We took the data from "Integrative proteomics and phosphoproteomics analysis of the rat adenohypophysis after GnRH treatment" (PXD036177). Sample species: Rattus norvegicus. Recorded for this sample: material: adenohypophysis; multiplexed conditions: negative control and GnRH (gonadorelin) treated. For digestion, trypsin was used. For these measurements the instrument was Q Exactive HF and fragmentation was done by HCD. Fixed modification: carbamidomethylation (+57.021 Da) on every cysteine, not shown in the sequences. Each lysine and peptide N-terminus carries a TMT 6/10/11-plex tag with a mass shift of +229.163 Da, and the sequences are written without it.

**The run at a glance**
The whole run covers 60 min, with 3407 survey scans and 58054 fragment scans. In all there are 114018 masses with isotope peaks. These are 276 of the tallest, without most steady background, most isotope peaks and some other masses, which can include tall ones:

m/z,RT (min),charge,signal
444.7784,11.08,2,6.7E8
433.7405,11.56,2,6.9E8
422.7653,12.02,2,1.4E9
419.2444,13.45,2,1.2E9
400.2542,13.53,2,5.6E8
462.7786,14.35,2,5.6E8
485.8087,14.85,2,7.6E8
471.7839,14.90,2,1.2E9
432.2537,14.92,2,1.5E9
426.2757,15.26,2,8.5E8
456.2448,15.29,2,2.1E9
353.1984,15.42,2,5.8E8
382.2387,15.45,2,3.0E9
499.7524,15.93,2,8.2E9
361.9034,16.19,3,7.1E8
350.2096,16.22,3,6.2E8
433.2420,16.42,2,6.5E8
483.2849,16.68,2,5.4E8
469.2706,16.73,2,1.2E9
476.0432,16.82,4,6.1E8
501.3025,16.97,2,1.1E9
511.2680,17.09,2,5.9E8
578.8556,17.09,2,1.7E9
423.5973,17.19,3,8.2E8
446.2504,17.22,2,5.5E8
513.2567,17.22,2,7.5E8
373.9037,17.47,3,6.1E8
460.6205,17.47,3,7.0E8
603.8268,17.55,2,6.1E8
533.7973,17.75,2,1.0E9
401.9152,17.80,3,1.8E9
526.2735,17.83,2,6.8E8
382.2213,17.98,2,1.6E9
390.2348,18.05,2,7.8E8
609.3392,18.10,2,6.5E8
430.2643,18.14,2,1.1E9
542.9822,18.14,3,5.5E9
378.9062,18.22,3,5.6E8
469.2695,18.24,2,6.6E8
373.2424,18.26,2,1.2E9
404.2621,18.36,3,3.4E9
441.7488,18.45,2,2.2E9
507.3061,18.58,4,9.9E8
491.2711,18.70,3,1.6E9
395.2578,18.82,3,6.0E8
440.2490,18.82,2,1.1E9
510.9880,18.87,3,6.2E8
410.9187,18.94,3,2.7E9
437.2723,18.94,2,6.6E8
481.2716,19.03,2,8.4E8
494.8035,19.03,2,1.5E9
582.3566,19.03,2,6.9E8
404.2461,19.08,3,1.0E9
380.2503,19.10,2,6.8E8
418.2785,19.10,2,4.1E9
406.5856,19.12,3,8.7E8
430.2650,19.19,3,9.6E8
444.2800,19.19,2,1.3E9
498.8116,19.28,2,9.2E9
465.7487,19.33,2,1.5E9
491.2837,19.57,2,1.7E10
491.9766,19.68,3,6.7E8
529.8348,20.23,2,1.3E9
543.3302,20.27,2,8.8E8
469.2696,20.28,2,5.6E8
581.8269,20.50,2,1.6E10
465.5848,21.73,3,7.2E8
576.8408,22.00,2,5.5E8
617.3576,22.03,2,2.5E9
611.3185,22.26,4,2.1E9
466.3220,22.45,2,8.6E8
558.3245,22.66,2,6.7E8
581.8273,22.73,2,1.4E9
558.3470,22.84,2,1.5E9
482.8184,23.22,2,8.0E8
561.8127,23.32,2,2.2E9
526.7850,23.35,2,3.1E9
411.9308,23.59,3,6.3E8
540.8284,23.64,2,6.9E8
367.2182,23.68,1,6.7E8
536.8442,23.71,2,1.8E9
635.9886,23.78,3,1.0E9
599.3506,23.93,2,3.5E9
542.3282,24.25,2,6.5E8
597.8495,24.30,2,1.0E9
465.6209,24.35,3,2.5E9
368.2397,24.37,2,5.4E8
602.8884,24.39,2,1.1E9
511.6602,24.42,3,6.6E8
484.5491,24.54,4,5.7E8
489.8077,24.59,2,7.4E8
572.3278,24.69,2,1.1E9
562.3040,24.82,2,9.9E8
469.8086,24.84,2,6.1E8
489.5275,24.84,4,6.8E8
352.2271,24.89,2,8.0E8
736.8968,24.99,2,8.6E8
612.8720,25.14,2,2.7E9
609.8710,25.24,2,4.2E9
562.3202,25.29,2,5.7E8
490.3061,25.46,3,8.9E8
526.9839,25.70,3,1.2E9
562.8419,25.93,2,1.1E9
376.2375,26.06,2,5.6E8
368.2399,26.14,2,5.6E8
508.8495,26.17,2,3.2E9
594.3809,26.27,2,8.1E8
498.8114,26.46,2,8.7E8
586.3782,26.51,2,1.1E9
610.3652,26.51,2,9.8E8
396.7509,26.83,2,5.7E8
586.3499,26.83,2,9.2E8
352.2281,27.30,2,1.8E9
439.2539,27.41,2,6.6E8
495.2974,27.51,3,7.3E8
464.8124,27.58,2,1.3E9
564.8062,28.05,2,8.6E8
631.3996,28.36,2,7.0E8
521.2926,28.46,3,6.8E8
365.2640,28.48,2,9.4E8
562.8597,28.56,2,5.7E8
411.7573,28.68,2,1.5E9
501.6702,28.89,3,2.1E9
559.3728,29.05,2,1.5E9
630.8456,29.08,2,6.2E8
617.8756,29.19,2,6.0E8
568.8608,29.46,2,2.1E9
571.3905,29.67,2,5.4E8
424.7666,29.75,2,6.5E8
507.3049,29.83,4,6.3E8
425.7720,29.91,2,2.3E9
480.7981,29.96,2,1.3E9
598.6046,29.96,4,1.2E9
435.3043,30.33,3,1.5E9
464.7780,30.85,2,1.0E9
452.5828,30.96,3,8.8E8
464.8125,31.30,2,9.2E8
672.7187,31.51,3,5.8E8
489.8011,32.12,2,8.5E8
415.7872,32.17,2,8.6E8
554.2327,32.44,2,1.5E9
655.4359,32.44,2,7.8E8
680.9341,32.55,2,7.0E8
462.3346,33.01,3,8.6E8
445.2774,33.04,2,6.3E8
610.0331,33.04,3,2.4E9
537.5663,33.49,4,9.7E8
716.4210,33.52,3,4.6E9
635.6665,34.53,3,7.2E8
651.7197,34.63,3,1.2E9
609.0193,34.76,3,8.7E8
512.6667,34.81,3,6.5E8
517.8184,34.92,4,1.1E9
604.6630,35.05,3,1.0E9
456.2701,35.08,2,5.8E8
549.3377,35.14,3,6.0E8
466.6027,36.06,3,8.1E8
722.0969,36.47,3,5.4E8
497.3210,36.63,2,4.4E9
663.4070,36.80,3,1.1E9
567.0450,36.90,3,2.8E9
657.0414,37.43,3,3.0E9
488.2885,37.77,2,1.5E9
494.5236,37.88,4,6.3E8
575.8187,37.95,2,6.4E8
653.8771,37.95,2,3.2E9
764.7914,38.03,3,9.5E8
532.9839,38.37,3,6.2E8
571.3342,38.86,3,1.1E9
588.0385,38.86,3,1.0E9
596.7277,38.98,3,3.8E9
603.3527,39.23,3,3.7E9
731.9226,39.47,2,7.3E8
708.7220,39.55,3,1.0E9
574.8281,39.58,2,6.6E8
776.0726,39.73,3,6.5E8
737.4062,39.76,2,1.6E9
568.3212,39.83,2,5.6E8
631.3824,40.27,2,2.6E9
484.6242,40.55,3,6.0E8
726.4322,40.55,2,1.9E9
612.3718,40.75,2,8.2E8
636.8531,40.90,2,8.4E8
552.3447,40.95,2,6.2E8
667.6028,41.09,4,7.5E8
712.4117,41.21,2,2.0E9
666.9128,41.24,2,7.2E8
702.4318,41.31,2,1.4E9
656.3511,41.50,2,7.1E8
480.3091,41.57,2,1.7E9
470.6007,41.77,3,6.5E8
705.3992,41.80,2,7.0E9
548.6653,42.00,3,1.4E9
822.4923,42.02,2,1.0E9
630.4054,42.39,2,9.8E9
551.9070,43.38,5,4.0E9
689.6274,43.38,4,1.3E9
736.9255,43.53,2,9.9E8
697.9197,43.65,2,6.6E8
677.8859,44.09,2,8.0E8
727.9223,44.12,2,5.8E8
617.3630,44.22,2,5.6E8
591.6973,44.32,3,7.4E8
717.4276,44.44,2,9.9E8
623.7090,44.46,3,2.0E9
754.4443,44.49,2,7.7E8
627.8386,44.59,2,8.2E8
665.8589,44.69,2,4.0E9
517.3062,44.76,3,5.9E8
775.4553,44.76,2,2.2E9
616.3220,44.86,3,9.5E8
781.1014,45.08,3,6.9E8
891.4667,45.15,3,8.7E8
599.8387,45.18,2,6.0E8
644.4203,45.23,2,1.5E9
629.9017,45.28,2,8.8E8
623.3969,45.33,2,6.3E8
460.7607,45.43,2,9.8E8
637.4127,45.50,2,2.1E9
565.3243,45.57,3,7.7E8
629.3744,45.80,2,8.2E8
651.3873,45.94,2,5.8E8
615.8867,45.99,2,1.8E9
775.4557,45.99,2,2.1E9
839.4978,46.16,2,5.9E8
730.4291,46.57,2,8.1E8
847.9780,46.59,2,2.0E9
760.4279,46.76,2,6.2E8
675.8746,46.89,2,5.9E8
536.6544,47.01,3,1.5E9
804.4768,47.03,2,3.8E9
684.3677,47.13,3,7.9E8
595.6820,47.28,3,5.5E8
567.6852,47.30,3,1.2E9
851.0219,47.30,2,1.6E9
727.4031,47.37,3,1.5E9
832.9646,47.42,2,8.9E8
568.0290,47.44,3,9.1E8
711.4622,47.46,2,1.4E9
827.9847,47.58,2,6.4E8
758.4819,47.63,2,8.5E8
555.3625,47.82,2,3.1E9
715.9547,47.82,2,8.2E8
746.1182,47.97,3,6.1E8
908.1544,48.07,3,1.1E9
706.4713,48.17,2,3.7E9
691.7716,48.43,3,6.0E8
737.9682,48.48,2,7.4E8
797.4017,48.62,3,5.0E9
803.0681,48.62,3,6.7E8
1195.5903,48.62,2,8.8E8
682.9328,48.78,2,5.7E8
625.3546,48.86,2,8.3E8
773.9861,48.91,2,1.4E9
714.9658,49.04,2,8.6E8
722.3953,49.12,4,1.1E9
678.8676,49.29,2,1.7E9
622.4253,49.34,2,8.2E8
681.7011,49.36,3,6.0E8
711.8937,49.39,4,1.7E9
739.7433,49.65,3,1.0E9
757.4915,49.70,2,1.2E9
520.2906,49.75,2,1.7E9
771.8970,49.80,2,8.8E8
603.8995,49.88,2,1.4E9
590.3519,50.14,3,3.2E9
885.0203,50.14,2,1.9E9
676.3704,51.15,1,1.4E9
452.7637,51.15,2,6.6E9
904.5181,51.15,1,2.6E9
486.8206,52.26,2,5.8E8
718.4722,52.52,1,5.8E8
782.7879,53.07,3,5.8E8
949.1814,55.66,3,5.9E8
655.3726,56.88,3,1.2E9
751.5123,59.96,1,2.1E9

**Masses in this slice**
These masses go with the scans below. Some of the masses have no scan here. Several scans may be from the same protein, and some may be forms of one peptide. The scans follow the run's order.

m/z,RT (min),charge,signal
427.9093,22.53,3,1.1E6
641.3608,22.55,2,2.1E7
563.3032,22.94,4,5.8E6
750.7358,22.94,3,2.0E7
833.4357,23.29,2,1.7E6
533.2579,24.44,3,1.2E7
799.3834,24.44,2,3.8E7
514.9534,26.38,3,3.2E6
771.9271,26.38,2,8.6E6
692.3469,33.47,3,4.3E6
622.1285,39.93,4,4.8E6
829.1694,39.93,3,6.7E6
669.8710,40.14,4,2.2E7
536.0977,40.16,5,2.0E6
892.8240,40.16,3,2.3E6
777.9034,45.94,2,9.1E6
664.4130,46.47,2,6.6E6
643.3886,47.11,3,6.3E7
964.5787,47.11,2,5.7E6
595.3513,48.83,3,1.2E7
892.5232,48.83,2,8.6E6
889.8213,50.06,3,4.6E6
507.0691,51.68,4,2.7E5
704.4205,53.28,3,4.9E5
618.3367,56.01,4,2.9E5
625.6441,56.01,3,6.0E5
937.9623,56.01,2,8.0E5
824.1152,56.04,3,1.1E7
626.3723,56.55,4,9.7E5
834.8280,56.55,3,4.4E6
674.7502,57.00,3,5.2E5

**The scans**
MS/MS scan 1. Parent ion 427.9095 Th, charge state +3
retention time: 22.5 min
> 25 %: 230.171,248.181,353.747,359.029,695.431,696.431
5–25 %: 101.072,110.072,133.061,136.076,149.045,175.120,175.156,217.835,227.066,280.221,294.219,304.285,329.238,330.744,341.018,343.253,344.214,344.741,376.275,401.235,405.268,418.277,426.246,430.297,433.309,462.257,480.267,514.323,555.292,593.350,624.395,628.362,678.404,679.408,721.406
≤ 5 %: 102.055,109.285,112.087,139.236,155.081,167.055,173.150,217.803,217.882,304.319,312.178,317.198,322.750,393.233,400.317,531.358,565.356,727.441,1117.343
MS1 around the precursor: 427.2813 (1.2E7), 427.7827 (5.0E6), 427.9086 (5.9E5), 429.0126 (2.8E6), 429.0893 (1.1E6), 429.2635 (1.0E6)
Peaks accounted for: 102.055 (Imm-E); 112.087 (Imm-R-NH3); 175.120 (y(1)); 230.171 (intact tag); 401.235 (b(2)); 426.246 (y(4)); 514.323 (b(3)); 555.292 (y(5)); 628.362 (b(4)); 727.441 (b(5))
Call: GNINVEGPPR
Estimated confidence: 90%

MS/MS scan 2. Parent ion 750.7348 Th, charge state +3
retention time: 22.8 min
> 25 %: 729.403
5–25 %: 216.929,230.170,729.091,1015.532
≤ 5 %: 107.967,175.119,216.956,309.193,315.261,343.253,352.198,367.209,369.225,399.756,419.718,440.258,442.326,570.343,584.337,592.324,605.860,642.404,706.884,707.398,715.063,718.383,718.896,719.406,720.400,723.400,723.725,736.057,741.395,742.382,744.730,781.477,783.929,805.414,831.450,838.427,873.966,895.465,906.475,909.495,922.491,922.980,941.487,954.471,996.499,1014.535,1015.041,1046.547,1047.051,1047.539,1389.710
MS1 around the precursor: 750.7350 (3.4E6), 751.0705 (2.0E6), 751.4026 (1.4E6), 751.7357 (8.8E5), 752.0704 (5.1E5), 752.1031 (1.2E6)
Peaks accounted for: 175.119 (y(1)); 230.170 (intact tag); 315.261 (a(1)); 343.253 (b(1)); 352.198 (y(3)-NH3); 369.225 (y(3)); 399.756 (b(5)++); 419.718 (y(8)++); 440.258 (y(4)); 442.326 (b(2)); 584.337 (b(9)++); 642.404 (b(4)); 706.884 (b(12)++); 729.403 (p-CH4SO+++); 744.730 (p-H2O+++); 781.477 (b(5)-NH3); 783.929 (b(14)++); 831.450 (y(9)-CH4SO); 838.427 (y(8)); 941.487 (b(17)++); 954.471 (y(19)++); 996.499 (y(10))
Call: IVAERPGTNSTGPGPM[Oxidation]APPR
Estimated confidence: 99%

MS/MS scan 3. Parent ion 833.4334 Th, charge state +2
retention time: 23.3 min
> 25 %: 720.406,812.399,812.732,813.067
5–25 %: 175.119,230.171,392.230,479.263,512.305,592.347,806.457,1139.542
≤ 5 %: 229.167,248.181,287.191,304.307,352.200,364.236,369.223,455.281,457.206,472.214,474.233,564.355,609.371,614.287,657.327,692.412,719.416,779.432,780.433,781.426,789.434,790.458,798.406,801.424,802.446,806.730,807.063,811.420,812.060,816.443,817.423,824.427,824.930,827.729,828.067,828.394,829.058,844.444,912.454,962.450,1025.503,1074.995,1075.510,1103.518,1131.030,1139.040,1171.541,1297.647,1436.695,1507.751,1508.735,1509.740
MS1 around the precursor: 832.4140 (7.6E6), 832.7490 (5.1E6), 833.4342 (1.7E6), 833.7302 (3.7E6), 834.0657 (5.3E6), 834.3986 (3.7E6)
Peaks accounted for: 175.119 (y(1)); 230.171 (intact tag); 352.200 (y(3)-NH3); 369.223 (y(3)); 816.443 (a(7)); 824.427 (p-H2O++); 824.930 (p-NH3++); 844.444 (b(7)); 1297.647 (b(12))
Call: PGTNSTGPGPMAPPR
Estimated confidence: 25%

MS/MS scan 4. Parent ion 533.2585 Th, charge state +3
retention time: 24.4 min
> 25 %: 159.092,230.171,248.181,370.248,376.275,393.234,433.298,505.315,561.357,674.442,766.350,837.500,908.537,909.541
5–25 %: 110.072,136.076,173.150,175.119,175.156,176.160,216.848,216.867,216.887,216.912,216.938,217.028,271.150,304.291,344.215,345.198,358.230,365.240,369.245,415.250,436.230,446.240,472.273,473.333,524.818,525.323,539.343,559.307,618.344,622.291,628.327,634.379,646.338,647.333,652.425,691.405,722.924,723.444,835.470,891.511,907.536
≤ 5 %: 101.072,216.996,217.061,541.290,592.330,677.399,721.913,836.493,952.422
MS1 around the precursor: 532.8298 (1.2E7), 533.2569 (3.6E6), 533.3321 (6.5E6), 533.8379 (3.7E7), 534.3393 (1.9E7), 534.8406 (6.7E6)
Peaks accounted for: 101.072 (Imm-Q); 159.092 (Imm-W); 175.119 (y(1)); 230.171 (intact tag); 344.215 (b(1)); 436.230 (y(3)); 472.273 (b(2)); 541.290 (b(3)-H2O); 559.307 (b(3)); 618.344 (a(4)); 622.291 (y(5)); 628.327 (b(4)-H2O); 646.338 (b(4)); 766.350 (y(7)); 952.422 (y(8))
Call: NQSSWGSGENFR
Estimated confidence: 99%

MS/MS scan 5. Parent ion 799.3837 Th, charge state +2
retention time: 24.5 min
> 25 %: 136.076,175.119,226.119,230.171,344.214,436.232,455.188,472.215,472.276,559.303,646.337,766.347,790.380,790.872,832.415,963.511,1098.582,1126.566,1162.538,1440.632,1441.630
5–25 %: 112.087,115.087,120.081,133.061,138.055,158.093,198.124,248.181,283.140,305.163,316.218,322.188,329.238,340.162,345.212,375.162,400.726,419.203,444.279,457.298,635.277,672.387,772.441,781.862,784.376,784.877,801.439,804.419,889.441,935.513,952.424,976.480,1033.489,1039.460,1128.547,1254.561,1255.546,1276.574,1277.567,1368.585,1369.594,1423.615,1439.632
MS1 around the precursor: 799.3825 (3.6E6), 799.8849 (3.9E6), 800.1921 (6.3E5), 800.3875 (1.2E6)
The same neutral mass as scan 4, in a different charge state and at about the same time. The peaks in common include that scan's b(1), b(2), b(3), b(4), y(1), y(3), y(7) and y(8).
Peaks accounted for: 112.087 (Imm-R-NH3); 120.081 (Imm-F); 158.093 (y(1)-NH3); 175.119 (y(1)); 230.171 (intact tag); 305.163 (y(2)-NH3); 316.218 (a(1)); 322.188 (y(2)); 344.214 (b(1)); 375.162 (y(7)-NH3++); 419.203 (y(3)-NH3); 436.232 (y(3)); 444.279 (a(2)); 472.276 (b(2)); 559.303 (b(3)); 646.337 (b(4)); 766.347 (y(7)); 790.380 (p-H2O++); 790.872 (p-NH3++); 804.419 (a(5)); 832.415 (b(5)); 889.441 (b(6)); 952.424 (y(8)); 976.480 (b(7)); 1033.489 (b(8)); 1039.460 (y(9)); 1162.538 (b(9)); 1254.561 (y(11)); 1276.574 (b(10)); 1277.567 (b(10) M+1)
Call: NQSSWGSGENFR
Estimated confidence: 99%

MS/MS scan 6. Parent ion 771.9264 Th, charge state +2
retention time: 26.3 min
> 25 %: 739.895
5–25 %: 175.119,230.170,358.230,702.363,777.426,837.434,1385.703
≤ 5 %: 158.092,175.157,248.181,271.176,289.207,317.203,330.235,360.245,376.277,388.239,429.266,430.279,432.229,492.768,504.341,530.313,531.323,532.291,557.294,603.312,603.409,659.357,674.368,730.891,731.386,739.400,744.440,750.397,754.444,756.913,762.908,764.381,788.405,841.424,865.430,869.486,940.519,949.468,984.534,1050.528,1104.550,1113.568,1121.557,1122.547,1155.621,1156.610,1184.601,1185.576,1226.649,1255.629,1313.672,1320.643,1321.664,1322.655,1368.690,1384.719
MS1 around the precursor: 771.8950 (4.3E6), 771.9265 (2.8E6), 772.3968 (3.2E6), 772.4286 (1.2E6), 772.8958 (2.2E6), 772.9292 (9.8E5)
Peaks accounted for: 158.092 (y(1)-NH3); 175.119 (y(1)); 230.170 (intact tag); 271.176 (y(2)-NH3); 289.207 (a(1)); 317.203 (b(1)); 360.245 (a(2)); 388.239 (b(2)); 430.279 (y(4)); 532.291 (b(4)); 674.368 (b(6)); 731.386 (b(7)); 762.908 (p-H2O++); 788.405 (b(8)); 869.486 (y(9)); 940.519 (y(10)); 984.534 (b(10)); 1113.568 (b(11)); 1155.621 (y(13)); 1156.610 (a(12)); 1184.601 (b(12)); 1226.649 (y(14)); 1255.629 (b(13))
Call: SAGSAAGGPVEAAIR
Estimated confidence: 99%

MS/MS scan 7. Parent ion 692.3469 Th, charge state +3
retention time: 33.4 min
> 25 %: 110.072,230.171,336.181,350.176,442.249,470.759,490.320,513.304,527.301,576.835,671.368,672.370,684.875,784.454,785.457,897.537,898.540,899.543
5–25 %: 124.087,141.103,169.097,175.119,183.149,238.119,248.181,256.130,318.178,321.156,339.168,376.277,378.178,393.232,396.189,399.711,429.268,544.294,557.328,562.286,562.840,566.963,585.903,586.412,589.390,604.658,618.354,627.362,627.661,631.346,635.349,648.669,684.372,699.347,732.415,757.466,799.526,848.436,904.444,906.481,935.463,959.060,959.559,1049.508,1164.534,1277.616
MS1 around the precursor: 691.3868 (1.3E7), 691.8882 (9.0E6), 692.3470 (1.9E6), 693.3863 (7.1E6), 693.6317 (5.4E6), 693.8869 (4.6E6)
Peaks accounted for: 110.072 (Imm-H); 175.119 (y(1)); 230.171 (intact tag); 350.176 (b(4)++); 399.711 (b(5)++); 562.286 (b(3)); 635.349 (b(4)-CH4SO); 699.347 (b(4)); 848.436 (y(7)); 935.463 (y(8)); 1049.508 (y(9)); 1164.534 (y(10)); 1277.616 (y(11))
Call: M[Oxidation]ANHVLDNSGEWSLTR
Estimated confidence: 90%

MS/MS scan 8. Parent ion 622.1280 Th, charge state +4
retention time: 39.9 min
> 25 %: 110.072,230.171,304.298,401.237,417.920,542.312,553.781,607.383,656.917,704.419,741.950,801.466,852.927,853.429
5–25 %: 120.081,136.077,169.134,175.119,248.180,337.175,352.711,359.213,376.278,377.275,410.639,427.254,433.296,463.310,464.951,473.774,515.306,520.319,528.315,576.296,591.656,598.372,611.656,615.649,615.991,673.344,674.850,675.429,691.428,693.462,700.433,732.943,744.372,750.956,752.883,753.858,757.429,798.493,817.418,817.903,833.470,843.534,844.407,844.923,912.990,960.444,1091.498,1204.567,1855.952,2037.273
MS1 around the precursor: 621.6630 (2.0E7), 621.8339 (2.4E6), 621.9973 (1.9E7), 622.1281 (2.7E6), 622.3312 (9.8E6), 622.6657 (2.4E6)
Peaks accounted for: 230.171 (intact tag); 352.711 (y(5)++); 376.278 (y(1)); 401.237 (y(6)++); 433.296 (y(2)); 598.372 (b(7)-H2O++); 607.383 (b(7)++); 656.917 (b(8)++); 691.428 (b(9)-H2O++); 700.433 (b(9)++); 704.419 (y(5)); 741.950 (b(10)-H2O++); 750.956 (b(10)++); 798.493 (b(11)-H2O++); 801.466 (y(6))
Call: VKLESPTVSTLAPPSSGK
Estimated confidence: 99%

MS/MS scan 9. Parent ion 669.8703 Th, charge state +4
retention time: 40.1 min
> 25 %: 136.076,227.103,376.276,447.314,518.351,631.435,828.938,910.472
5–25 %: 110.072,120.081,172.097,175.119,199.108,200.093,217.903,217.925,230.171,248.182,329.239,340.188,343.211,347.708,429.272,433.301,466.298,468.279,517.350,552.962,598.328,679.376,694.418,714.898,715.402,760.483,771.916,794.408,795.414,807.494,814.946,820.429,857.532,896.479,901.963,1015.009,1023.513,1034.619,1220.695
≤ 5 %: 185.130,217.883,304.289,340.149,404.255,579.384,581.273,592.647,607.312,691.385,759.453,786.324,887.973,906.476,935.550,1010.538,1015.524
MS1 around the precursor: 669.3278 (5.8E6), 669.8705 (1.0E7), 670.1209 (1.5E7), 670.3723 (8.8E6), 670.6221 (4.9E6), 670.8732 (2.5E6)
Peaks accounted for: 110.072 (Imm-H); 136.076 (Imm-Y); 185.130 (IA internal); 199.108 (PE-CO internal); 227.103 (PE internal); 230.171 (intact tag); 329.239 (b(1)); 340.188 (PEI internal); 347.708 (b(4)++); 376.276 (y(1)); 404.255 (b(5)++); 429.272 (y(6)++); 447.314 (y(2)); 466.298 (b(2)); 468.279 (b(6)++); 518.351 (y(3)); 552.962 (b(13)+++); 579.384 (b(3)); 607.312 (b(14)+++); 631.435 (y(4)); 679.376 (b(10)++); 694.418 (b(4)); 714.898 (b(11)++); 715.402 (b(11)++ M+1); 760.483 (y(5)); 771.916 (b(12)++); 807.494 (b(5)); 820.429 (b(13)-NH3++); 828.938 (b(13)++); 857.532 (y(6)); 901.963 (b(14)-NH3++); 910.472 (b(14)++); 935.550 (b(6)); 1015.009 (b(16)-NH3++); 1023.513 (b(16)++); 1034.619 (b(7)); 1220.695 (b(9))
Call: VHLDIQVGEHANNYPEIAAK
Estimated confidence: 99%

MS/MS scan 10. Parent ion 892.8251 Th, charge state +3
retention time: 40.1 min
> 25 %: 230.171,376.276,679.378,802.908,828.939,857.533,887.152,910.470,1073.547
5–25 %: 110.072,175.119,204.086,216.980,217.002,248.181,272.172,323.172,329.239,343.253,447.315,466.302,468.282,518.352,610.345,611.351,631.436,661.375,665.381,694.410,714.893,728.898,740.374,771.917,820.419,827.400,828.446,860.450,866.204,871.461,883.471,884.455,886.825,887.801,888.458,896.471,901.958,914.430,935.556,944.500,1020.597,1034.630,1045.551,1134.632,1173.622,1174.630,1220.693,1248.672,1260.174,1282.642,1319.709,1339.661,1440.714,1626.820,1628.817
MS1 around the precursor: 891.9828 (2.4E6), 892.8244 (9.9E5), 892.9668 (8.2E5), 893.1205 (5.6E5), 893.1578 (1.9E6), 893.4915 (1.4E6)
The same neutral mass as scan 9, in a different charge state and at about the same time. Recurring here: that scan's b(12)++, b(13)++, b(14)++, y(1), y(2), y(3), y(4) and y(6).
Peaks accounted for: 110.072 (Imm-H); 230.171 (intact tag); 329.239 (b(1)); 376.276 (y(1)); 447.315 (y(2)); 466.302 (b(2)); 468.282 (b(6)++); 518.352 (y(3)); 631.436 (y(4)); 679.378 (b(10)++); 694.410 (b(4)); 714.893 (b(11)++); 728.898 (y(11)++); 771.917 (b(12)++); 820.419 (b(13)-NH3++); 828.939 (b(13)++); 857.533 (y(6)); 871.461 (y(14)++); 886.825 (p-H2O+++); 887.152 (p-NH3+++); 901.958 (b(14)-NH3++); 910.470 (b(14)++); 935.556 (b(6)); 1020.597 (y(7)); 1034.630 (b(7)); 1134.632 (y(8)); 1174.630 (y(19)++); 1220.693 (b(9)); 1248.672 (y(9)); 1319.709 (y(10))
Call: VHLDIQVGEHANNYPEIAAK
Estimated confidence: 99%

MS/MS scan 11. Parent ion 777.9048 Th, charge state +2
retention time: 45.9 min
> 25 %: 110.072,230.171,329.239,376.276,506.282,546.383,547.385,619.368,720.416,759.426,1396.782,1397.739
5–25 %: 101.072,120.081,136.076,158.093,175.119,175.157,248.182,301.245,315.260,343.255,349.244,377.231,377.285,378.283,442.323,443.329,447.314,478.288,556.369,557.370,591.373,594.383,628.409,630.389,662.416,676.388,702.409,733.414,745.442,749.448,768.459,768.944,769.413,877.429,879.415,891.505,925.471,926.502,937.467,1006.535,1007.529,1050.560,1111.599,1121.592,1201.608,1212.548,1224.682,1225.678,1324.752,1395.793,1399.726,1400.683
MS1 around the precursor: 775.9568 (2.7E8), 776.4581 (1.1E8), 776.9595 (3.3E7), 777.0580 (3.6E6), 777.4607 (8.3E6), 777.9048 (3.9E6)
Peaks accounted for: 101.072 (Imm-Q); 120.081 (Imm-F); 158.093 (y(1)-NH3); 175.119 (y(1)); 230.171 (intact tag); 315.260 (a(1)); 343.255 (b(1)); 937.467 (b(6)); 1050.560 (b(7)); 1121.592 (b(8)); 1212.548 (y(10))
Call: LGTECFLAQMR
Estimated confidence: 90%

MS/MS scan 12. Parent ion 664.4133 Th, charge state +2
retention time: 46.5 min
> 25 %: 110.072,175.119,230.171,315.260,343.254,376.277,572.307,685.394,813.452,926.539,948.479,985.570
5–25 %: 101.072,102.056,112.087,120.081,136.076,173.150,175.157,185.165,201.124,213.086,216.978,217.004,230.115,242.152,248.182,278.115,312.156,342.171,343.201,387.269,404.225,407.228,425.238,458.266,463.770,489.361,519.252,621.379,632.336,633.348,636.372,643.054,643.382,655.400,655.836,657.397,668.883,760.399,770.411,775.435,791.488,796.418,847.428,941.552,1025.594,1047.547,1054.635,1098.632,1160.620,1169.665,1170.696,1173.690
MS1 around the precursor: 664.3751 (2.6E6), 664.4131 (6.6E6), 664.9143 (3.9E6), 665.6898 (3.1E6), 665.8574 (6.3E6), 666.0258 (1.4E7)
Peaks accounted for: 102.056 (Imm-E); 112.087 (Imm-R-NH3); 175.119 (y(1)); 230.171 (intact tag); 315.260 (a(1)); 343.254 (b(1)); 387.269 (y(3)); 655.400 (p-H2O++); 775.435 (y(7)); 941.552 (b(7)); 985.570 (y(9)); 1054.635 (b(8))
Call: LPLSATELVR
Estimated confidence: 99%

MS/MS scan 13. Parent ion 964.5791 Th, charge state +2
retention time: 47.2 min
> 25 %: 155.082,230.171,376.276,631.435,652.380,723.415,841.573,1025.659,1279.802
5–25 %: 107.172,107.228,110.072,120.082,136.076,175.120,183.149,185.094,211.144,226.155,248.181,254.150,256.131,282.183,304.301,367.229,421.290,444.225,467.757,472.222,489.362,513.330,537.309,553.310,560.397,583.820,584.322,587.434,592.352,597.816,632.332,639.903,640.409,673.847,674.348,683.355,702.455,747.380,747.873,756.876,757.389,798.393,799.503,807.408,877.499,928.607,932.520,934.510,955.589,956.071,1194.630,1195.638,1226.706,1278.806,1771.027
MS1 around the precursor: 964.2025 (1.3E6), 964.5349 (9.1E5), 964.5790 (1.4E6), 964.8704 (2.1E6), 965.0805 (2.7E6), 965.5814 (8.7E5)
Peaks accounted for: 120.082 (Imm-F); 230.171 (intact tag); 376.276 (y(1)); 587.434 (b(1)); 592.352 (y(3)); 702.455 (b(2)); 955.589 (p-H2O++); 956.071 (p-NH3++); 1226.706 (y(8))
Call: KDFINFISEK
Estimated confidence: 90%
Probably mixed in: HWVAPGGPYSTETPGVPSPIAALK (3+, m/z 964.21): 489.362 (y(2)); 553.310 (b(2)); 560.397 (y(3)); 631.435 (y(4)); 652.380 (b(3)); 723.415 (b(4)); 841.573 (y(6)); 928.607 (y(7)); 934.510 (b(7)); 1025.659 (y(8)); 1194.630 (b(9)); 1278.806 (y(11))

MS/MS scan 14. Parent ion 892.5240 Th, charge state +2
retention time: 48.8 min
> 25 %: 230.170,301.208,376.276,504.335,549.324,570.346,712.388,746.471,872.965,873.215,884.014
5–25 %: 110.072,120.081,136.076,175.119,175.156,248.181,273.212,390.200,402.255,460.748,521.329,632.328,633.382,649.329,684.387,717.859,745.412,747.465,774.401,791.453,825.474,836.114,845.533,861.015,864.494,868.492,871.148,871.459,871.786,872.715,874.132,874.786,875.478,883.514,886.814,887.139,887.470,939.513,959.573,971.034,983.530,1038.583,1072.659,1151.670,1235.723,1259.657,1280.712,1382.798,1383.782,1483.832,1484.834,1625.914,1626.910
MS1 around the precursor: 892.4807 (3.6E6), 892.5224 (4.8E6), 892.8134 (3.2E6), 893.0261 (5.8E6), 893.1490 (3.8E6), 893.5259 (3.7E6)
Peaks accounted for: 120.081 (Imm-F); 136.076 (Imm-Y); 230.170 (intact tag); 273.212 (a(1)); 301.208 (b(1)); 376.276 (y(1)); 402.255 (b(2)); 504.335 (y(2)); 521.329 (a(3)); 549.324 (b(3)); 633.382 (y(3)); 712.388 (b(4)); 746.471 (y(4)); 825.474 (b(5)); 845.533 (y(5)); 883.514 (p-H2O++); 884.014 (p-NH3++); 939.513 (b(6)); 959.573 (y(6)); 1038.583 (b(7)); 1072.659 (y(7)); 1151.670 (b(8)); 1235.723 (y(8)); 1280.712 (b(9)); 1382.798 (y(9)); 1483.832 (y(10)); 1484.834 (y(10) M+1)
Call: ATFYLNVLEQK
Estimated confidence: 99%

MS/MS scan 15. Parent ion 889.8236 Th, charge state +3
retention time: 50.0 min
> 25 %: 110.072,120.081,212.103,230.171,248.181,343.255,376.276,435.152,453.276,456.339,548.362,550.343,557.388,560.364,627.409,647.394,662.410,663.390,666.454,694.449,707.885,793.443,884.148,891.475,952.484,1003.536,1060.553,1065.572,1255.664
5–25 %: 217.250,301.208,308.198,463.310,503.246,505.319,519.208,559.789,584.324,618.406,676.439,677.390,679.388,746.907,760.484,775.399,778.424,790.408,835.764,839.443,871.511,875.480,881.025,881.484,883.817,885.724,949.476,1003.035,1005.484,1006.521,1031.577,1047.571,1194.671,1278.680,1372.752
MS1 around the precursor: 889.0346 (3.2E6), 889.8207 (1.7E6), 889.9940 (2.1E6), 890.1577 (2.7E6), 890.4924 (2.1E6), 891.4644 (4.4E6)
Peaks accounted for: none
Call: unassigned

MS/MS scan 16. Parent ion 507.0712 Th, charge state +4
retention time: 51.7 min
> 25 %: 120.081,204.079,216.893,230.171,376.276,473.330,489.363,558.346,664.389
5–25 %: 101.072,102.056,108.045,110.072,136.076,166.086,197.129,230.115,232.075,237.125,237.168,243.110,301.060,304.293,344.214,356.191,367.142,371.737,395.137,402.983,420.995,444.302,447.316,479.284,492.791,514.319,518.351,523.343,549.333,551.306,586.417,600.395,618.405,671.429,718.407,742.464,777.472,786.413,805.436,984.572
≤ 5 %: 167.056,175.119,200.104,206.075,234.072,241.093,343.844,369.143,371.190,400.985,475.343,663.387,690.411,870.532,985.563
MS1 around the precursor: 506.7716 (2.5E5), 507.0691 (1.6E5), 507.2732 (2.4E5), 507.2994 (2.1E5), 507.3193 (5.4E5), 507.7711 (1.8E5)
Peaks accounted for: 101.072 (Imm-Q); 230.171 (intact tag); 237.168 (y(2)++); 356.191 (QNL internal); 376.276 (y(1)); 444.302 (b(2)); 473.330 (y(2)); 558.346 (b(3)); 586.417 (y(3)); 671.429 (b(4)); 742.464 (b(5)); 870.532 (b(6)); 984.572 (b(7))
Call: TLNLAQNLLTQLPK
Estimated confidence: 90%

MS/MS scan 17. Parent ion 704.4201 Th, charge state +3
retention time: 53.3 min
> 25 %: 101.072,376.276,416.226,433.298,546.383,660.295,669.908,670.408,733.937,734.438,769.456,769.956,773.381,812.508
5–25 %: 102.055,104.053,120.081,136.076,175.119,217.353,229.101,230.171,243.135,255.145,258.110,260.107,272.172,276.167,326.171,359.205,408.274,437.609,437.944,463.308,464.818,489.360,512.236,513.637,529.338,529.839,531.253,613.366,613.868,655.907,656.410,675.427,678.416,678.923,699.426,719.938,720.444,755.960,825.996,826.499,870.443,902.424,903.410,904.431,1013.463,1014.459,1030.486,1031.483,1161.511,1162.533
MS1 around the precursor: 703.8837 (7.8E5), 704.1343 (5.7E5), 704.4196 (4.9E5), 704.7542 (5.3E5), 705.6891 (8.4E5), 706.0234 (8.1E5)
Peaks accounted for: 101.072 (Imm-Q); 102.055 (Imm-E); 230.171 (intact tag); 376.276 (y(1)); 433.298 (y(2)); 546.383 (y(3)); 675.427 (y(4)); 699.426 (b(4)); 812.508 (b(5))
Call: QLLDLPLDADLEIGK
Estimated confidence: 90%

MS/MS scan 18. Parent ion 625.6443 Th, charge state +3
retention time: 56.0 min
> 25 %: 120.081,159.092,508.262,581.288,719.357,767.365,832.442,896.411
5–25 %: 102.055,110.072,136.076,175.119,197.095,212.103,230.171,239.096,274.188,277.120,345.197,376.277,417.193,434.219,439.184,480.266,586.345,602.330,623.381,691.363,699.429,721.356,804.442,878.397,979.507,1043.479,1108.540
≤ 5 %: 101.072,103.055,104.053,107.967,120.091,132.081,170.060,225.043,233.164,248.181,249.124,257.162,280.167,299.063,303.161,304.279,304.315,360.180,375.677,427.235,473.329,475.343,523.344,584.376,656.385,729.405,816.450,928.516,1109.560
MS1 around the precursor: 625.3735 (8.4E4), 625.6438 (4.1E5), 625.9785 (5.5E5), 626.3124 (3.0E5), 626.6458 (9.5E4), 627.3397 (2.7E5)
Peaks accounted for: 102.055 (Imm-E); 120.081 (Imm-F); 136.076 (Imm-Y); 159.092 (Imm-W); 175.119 (y(1)); 212.103 (PN internal); 230.171 (intact tag); 249.124 (FE-CO internal); 257.162 (y(2)-NH3); 274.188 (y(2)); 277.120 (FE internal); 345.197 (b(1)); 375.677 (y(5)-NH3++); 417.193 (y(3)-NH3); 434.219 (y(3)); 480.266 (a(2)); 508.262 (b(2)); 581.288 (y(4)); 691.363 (a(4)); 719.357 (b(4)); 767.365 (y(5)); 804.442 (a(5)); 832.442 (b(5)); 878.397 (y(6)-H2O); 896.411 (y(6)); 979.507 (b(6)); 1043.479 (y(7))
Call: DYPNLFEWFCVR
Estimated confidence: 99%

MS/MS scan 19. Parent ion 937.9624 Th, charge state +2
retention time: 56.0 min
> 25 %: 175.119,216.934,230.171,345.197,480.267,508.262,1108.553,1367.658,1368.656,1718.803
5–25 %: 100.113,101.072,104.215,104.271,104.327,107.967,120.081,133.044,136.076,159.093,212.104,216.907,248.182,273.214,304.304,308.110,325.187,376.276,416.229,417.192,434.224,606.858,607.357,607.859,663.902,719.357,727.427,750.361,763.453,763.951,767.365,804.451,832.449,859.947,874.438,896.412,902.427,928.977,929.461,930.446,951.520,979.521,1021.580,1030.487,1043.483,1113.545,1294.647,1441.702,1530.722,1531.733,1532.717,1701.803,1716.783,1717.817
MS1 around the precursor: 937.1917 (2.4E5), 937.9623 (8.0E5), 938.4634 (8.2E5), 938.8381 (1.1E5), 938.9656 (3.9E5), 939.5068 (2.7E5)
The same neutral mass as scan 18, at another charge and at about the same time. Recurring here: scan 18's b(4), b(5), b(6), y(1), y(3), y(5), y(6) and y(7).
Peaks accounted for: 120.081 (Imm-F); 133.044 (Imm-C(cam)); 136.076 (Imm-Y); 159.093 (Imm-W); 175.119 (y(1)); 212.104 (PN internal); 230.171 (intact tag); 308.110 (FC internal); 325.187 (PNL internal); 345.197 (b(1)); 417.192 (y(3)-NH3); 434.224 (y(3)); 480.267 (a(2)); 508.262 (b(2)); 719.357 (b(4)); 767.365 (y(5)); 804.451 (a(5)); 832.449 (b(5)); 896.412 (y(6)); 951.520 (a(6)); 979.521 (b(6)); 1043.483 (y(7)); 1108.553 (b(7)); 1367.658 (y(10)); 1368.656 (y(10) M+1); 1441.702 (b(9)); 1530.722 (y(11)); 1531.733 (y(11) M+1)
Call: DYPNLFEWFCVR
Estimated confidence: 99%

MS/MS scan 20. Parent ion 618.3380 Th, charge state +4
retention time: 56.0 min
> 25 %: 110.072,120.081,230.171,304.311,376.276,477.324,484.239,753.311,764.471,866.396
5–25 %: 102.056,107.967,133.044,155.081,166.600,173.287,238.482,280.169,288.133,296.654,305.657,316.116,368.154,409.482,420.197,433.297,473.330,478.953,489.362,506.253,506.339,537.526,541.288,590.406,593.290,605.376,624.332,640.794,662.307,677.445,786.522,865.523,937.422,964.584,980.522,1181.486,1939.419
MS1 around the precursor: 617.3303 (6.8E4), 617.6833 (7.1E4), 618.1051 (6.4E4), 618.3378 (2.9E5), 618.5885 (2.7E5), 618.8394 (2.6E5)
Peaks accounted for: 102.056 (Imm-E); 133.044 (Imm-C(cam)); 230.171 (intact tag); 316.116 (AED internal); 376.276 (y(1)); 477.324 (y(2)); 506.253 (b(2)); 590.406 (y(3)); 593.290 (b(3)); 677.445 (y(4)); 753.311 (b(4)); 764.471 (y(5)); 865.523 (y(6)); 866.396 (b(5)); 937.422 (b(6)); 964.584 (y(7)); 1181.486 (b(8))
Call: EM[Oxidation]SCIAEDVIIVTSSLTK
Estimated confidence: 99%

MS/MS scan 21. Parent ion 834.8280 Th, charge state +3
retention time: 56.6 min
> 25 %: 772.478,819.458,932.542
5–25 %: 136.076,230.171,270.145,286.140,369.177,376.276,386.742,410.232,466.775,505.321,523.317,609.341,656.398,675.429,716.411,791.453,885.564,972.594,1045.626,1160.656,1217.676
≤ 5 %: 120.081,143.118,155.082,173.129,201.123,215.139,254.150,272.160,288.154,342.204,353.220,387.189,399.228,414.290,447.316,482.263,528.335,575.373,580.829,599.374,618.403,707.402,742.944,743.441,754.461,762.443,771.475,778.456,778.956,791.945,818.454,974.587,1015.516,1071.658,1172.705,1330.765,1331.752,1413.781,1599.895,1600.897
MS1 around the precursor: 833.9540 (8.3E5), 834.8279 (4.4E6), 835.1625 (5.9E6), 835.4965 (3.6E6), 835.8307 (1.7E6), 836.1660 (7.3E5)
Peaks accounted for: 136.076 (Imm-Y); 155.082 (PG internal); 173.129 (TV-CO internal); 201.123 (TV internal); 215.139 (LT internal); 230.171 (intact tag); 254.150 (GLT-H2O internal); 270.145 (TVS-H2O internal); 272.160 (GLT internal); 286.140 (LN[Deamidated]G internal); 288.154 (TVS internal); 342.204 (ILN[Deamidated] internal); 376.276 (y(1)); 386.742 (y(5)++); 387.189 (N[Deamidated]GLT internal); 399.228 (ILN[Deamidated]G internal); 414.290 (b(2)); 505.321 (y(2)); 528.335 (b(3)); 599.374 (b(4)); 618.403 (y(3)); 656.398 (b(5)); 675.429 (y(4)); 754.461 (y(5)-H2O); 772.478 (y(5)); 819.458 (b(6)); 885.564 (y(6)); 932.542 (b(7)); 972.594 (y(7)); 1045.626 (b(8)); 1071.658 (y(8)); 1160.656 (b(9)); 1172.705 (y(9)); 1217.676 (b(10)); 1330.765 (b(11)); 1599.895 (b(14)-H2O); 1600.897 (b(14)-NH3)
Call: ALNAGYILN[Deamidated]GLTVSIPGLEK
Estimated confidence: 99%

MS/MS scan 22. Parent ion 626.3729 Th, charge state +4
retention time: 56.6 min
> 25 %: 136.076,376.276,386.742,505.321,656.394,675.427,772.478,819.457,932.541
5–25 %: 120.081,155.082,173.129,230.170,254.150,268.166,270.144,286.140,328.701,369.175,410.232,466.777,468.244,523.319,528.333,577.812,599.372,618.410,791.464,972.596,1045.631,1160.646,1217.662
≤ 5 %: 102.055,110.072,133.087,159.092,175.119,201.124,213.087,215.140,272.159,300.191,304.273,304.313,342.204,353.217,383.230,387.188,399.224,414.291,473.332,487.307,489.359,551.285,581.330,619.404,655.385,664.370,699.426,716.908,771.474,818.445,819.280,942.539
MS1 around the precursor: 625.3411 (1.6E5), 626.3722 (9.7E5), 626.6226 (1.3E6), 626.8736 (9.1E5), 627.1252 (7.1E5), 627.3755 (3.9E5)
Same neutral mass as scan 21, at another charge and at about the same time. Shared peaks include scan 21's b(8), b(9), y(1), y(2), y(4), y(5), y(5)++ and y(7).
Peaks accounted for: 102.055 (Imm-E); 136.076 (Imm-Y); 155.082 (PG internal); 173.129 (TV-CO internal); 201.124 (TV internal); 215.140 (LT internal); 230.170 (intact tag); 254.150 (GLT-H2O internal); 268.166 (IPG internal); 272.159 (GLT internal); 286.140 (LN[Deamidated]G internal); 300.191 (VSI internal); 342.204 (ILN[Deamidated] internal); 376.276 (y(1)); 386.742 (y(5)++); 387.188 (N[Deamidated]GLT internal); 399.224 (ILN[Deamidated]G internal); 414.291 (b(2)); 487.307 (y(2)-H2O); 505.321 (y(2)); 528.333 (b(3)); 599.372 (b(4)); 656.394 (b(5)); 675.427 (y(4)); 772.478 (y(5)); 791.464 (a(6)); 819.457 (b(6)); 932.541 (b(7)); 972.596 (y(7)); 1045.631 (b(8)); 1160.646 (b(9))
Call: ALNAGYILN[Deamidated]GLTVSIPGLEK
Estimated confidence: 98%

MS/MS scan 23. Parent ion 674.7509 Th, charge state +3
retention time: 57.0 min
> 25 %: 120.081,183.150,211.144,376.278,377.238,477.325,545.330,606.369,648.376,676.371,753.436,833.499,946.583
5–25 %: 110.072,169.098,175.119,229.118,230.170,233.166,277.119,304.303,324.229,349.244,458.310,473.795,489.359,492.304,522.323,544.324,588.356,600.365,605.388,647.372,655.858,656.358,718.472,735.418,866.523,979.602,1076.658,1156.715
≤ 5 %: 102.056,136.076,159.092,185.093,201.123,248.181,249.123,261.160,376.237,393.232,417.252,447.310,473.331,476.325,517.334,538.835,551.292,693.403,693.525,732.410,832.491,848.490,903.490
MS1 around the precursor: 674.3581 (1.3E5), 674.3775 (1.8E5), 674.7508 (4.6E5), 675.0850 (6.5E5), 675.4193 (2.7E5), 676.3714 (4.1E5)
Peaks accounted for: 102.056 (Imm-E); 120.081 (Imm-F); 136.076 (Imm-Y); 183.150 (IP-CO internal); 201.123 (LD-CO internal); 211.144 (IP internal); 229.118 (LD internal); 230.170 (intact tag); 233.166 (LF-CO internal); 249.123 (FE-CO internal); 261.160 (LF internal); 277.119 (FE internal); 324.229 (IPL internal); 376.278 (y(1)); 393.232 (b(1)); 477.325 (y(2)); 492.304 (b(2)); 538.835 (y(7)++); 588.356 (y(3)-H2O); 605.388 (b(3)); 606.369 (y(3)); 718.472 (b(4)); 735.418 (y(4)-H2O); 753.436 (y(4)); 833.499 (b(5)); 866.523 (y(5)); 946.583 (b(6)); 979.602 (y(6)); 1076.658 (y(7)); 1156.715 (b(8))
Call: YVILDIPLLFETK
Estimated confidence: 99%

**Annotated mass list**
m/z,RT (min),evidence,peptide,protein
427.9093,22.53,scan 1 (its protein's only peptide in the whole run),GNINVEGPPR,Bsg (rests on one peptide)
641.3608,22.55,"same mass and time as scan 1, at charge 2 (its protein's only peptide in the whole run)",GNINVEGPPR,Bsg (rests on one peptide)
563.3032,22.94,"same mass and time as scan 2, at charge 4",IVAERPGTNSTGPGPM[Oxidation]APPR,Trim28
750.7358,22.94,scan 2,IVAERPGTNSTGPGPM[Oxidation]APPR,Trim28
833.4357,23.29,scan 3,PGTNSTGPGPMAPPR (only a guess),"Trim28, if the peptide is right"
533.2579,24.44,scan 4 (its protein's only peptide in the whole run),NQSSWGSGENFR,Lmnb2 (rests on one peptide)
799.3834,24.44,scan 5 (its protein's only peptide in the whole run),NQSSWGSGENFR,Lmnb2 (rests on one peptide)
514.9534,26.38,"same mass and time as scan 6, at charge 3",SAGSAAGGPVEAAIR,Bola1
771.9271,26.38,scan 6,SAGSAAGGPVEAAIR,Bola1
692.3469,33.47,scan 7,M[Oxidation]ANHVLDNSGEWSLTR,Dcakd
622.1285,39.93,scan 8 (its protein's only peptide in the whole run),VKLESPTVSTLAPPSSGK,Pycr2 (rests on one peptide)
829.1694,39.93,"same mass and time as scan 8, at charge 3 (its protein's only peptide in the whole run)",VKLESPTVSTLAPPSSGK,Pycr2 (rests on one peptide)
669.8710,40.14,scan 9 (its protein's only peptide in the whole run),VHLDIQVGEHANNYPEIAAK,Tmed4 (rests on one peptide)
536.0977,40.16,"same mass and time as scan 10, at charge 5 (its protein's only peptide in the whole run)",VHLDIQVGEHANNYPEIAAK,Tmed4 (rests on one peptide)
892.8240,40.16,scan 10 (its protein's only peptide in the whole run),VHLDIQVGEHANNYPEIAAK,Tmed4 (rests on one peptide)
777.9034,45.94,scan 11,LGTECFLAQMR,Zw10
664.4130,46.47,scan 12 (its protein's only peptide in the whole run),LPLSATELVR,Ntan1 (rests on one peptide)
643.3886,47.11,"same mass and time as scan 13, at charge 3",KDFINFISEK,Tmx1
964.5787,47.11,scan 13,KDFINFISEK,Tmx1
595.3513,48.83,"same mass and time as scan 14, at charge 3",ATFYLNVLEQK,Copg1
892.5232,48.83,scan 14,ATFYLNVLEQK,Copg1
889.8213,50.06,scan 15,unlabelled,-
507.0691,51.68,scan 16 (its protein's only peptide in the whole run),TLNLAQNLLTQLPK,Cpn2 (rests on one peptide)
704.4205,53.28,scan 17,QLLDLPLDADLEIGK,Zw10
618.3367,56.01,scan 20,EM[Oxidation]SCIAEDVIIVTSSLTK,Copg1
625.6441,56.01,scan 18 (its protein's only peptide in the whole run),DYPNLFEWFCVR,Creld2 (rests on one peptide)
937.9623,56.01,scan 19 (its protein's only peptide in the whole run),DYPNLFEWFCVR,Creld2 (rests on one peptide)
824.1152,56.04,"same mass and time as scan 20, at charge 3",EM[Oxidation]SCIAEDVIIVTSSLTK,Copg1
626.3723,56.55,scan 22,ALNAGYILN[Deamidated]GLTVSIPGLEK,Copg1
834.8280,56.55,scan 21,ALNAGYILN[Deamidated]GLTVSIPGLEK,Copg1
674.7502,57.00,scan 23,YVILDIPLLFETK,Dcakd

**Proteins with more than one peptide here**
- Scans 7 and 23: 2 peptides of Dephospho-CoA kinase domain-containing protein (Dcakd, Q6AY55). These scans cover residues 109-121 and 171-186 of its 240 residues.
- Scans 11 and 17: 2 peptides of Centromere/kinetochore protein zw10 homolog (Zw10, Q4V8C2). These scans cover residues 305-319 and 582-592 of its 777 residues.
- Scans 14, 20, 21 and 22: 3 peptides of Coatomer subunit gamma-1 (Copg1, Q4AEF8). These scans cover residues 94-111, 528-538 and 541-560 of its 874 residues.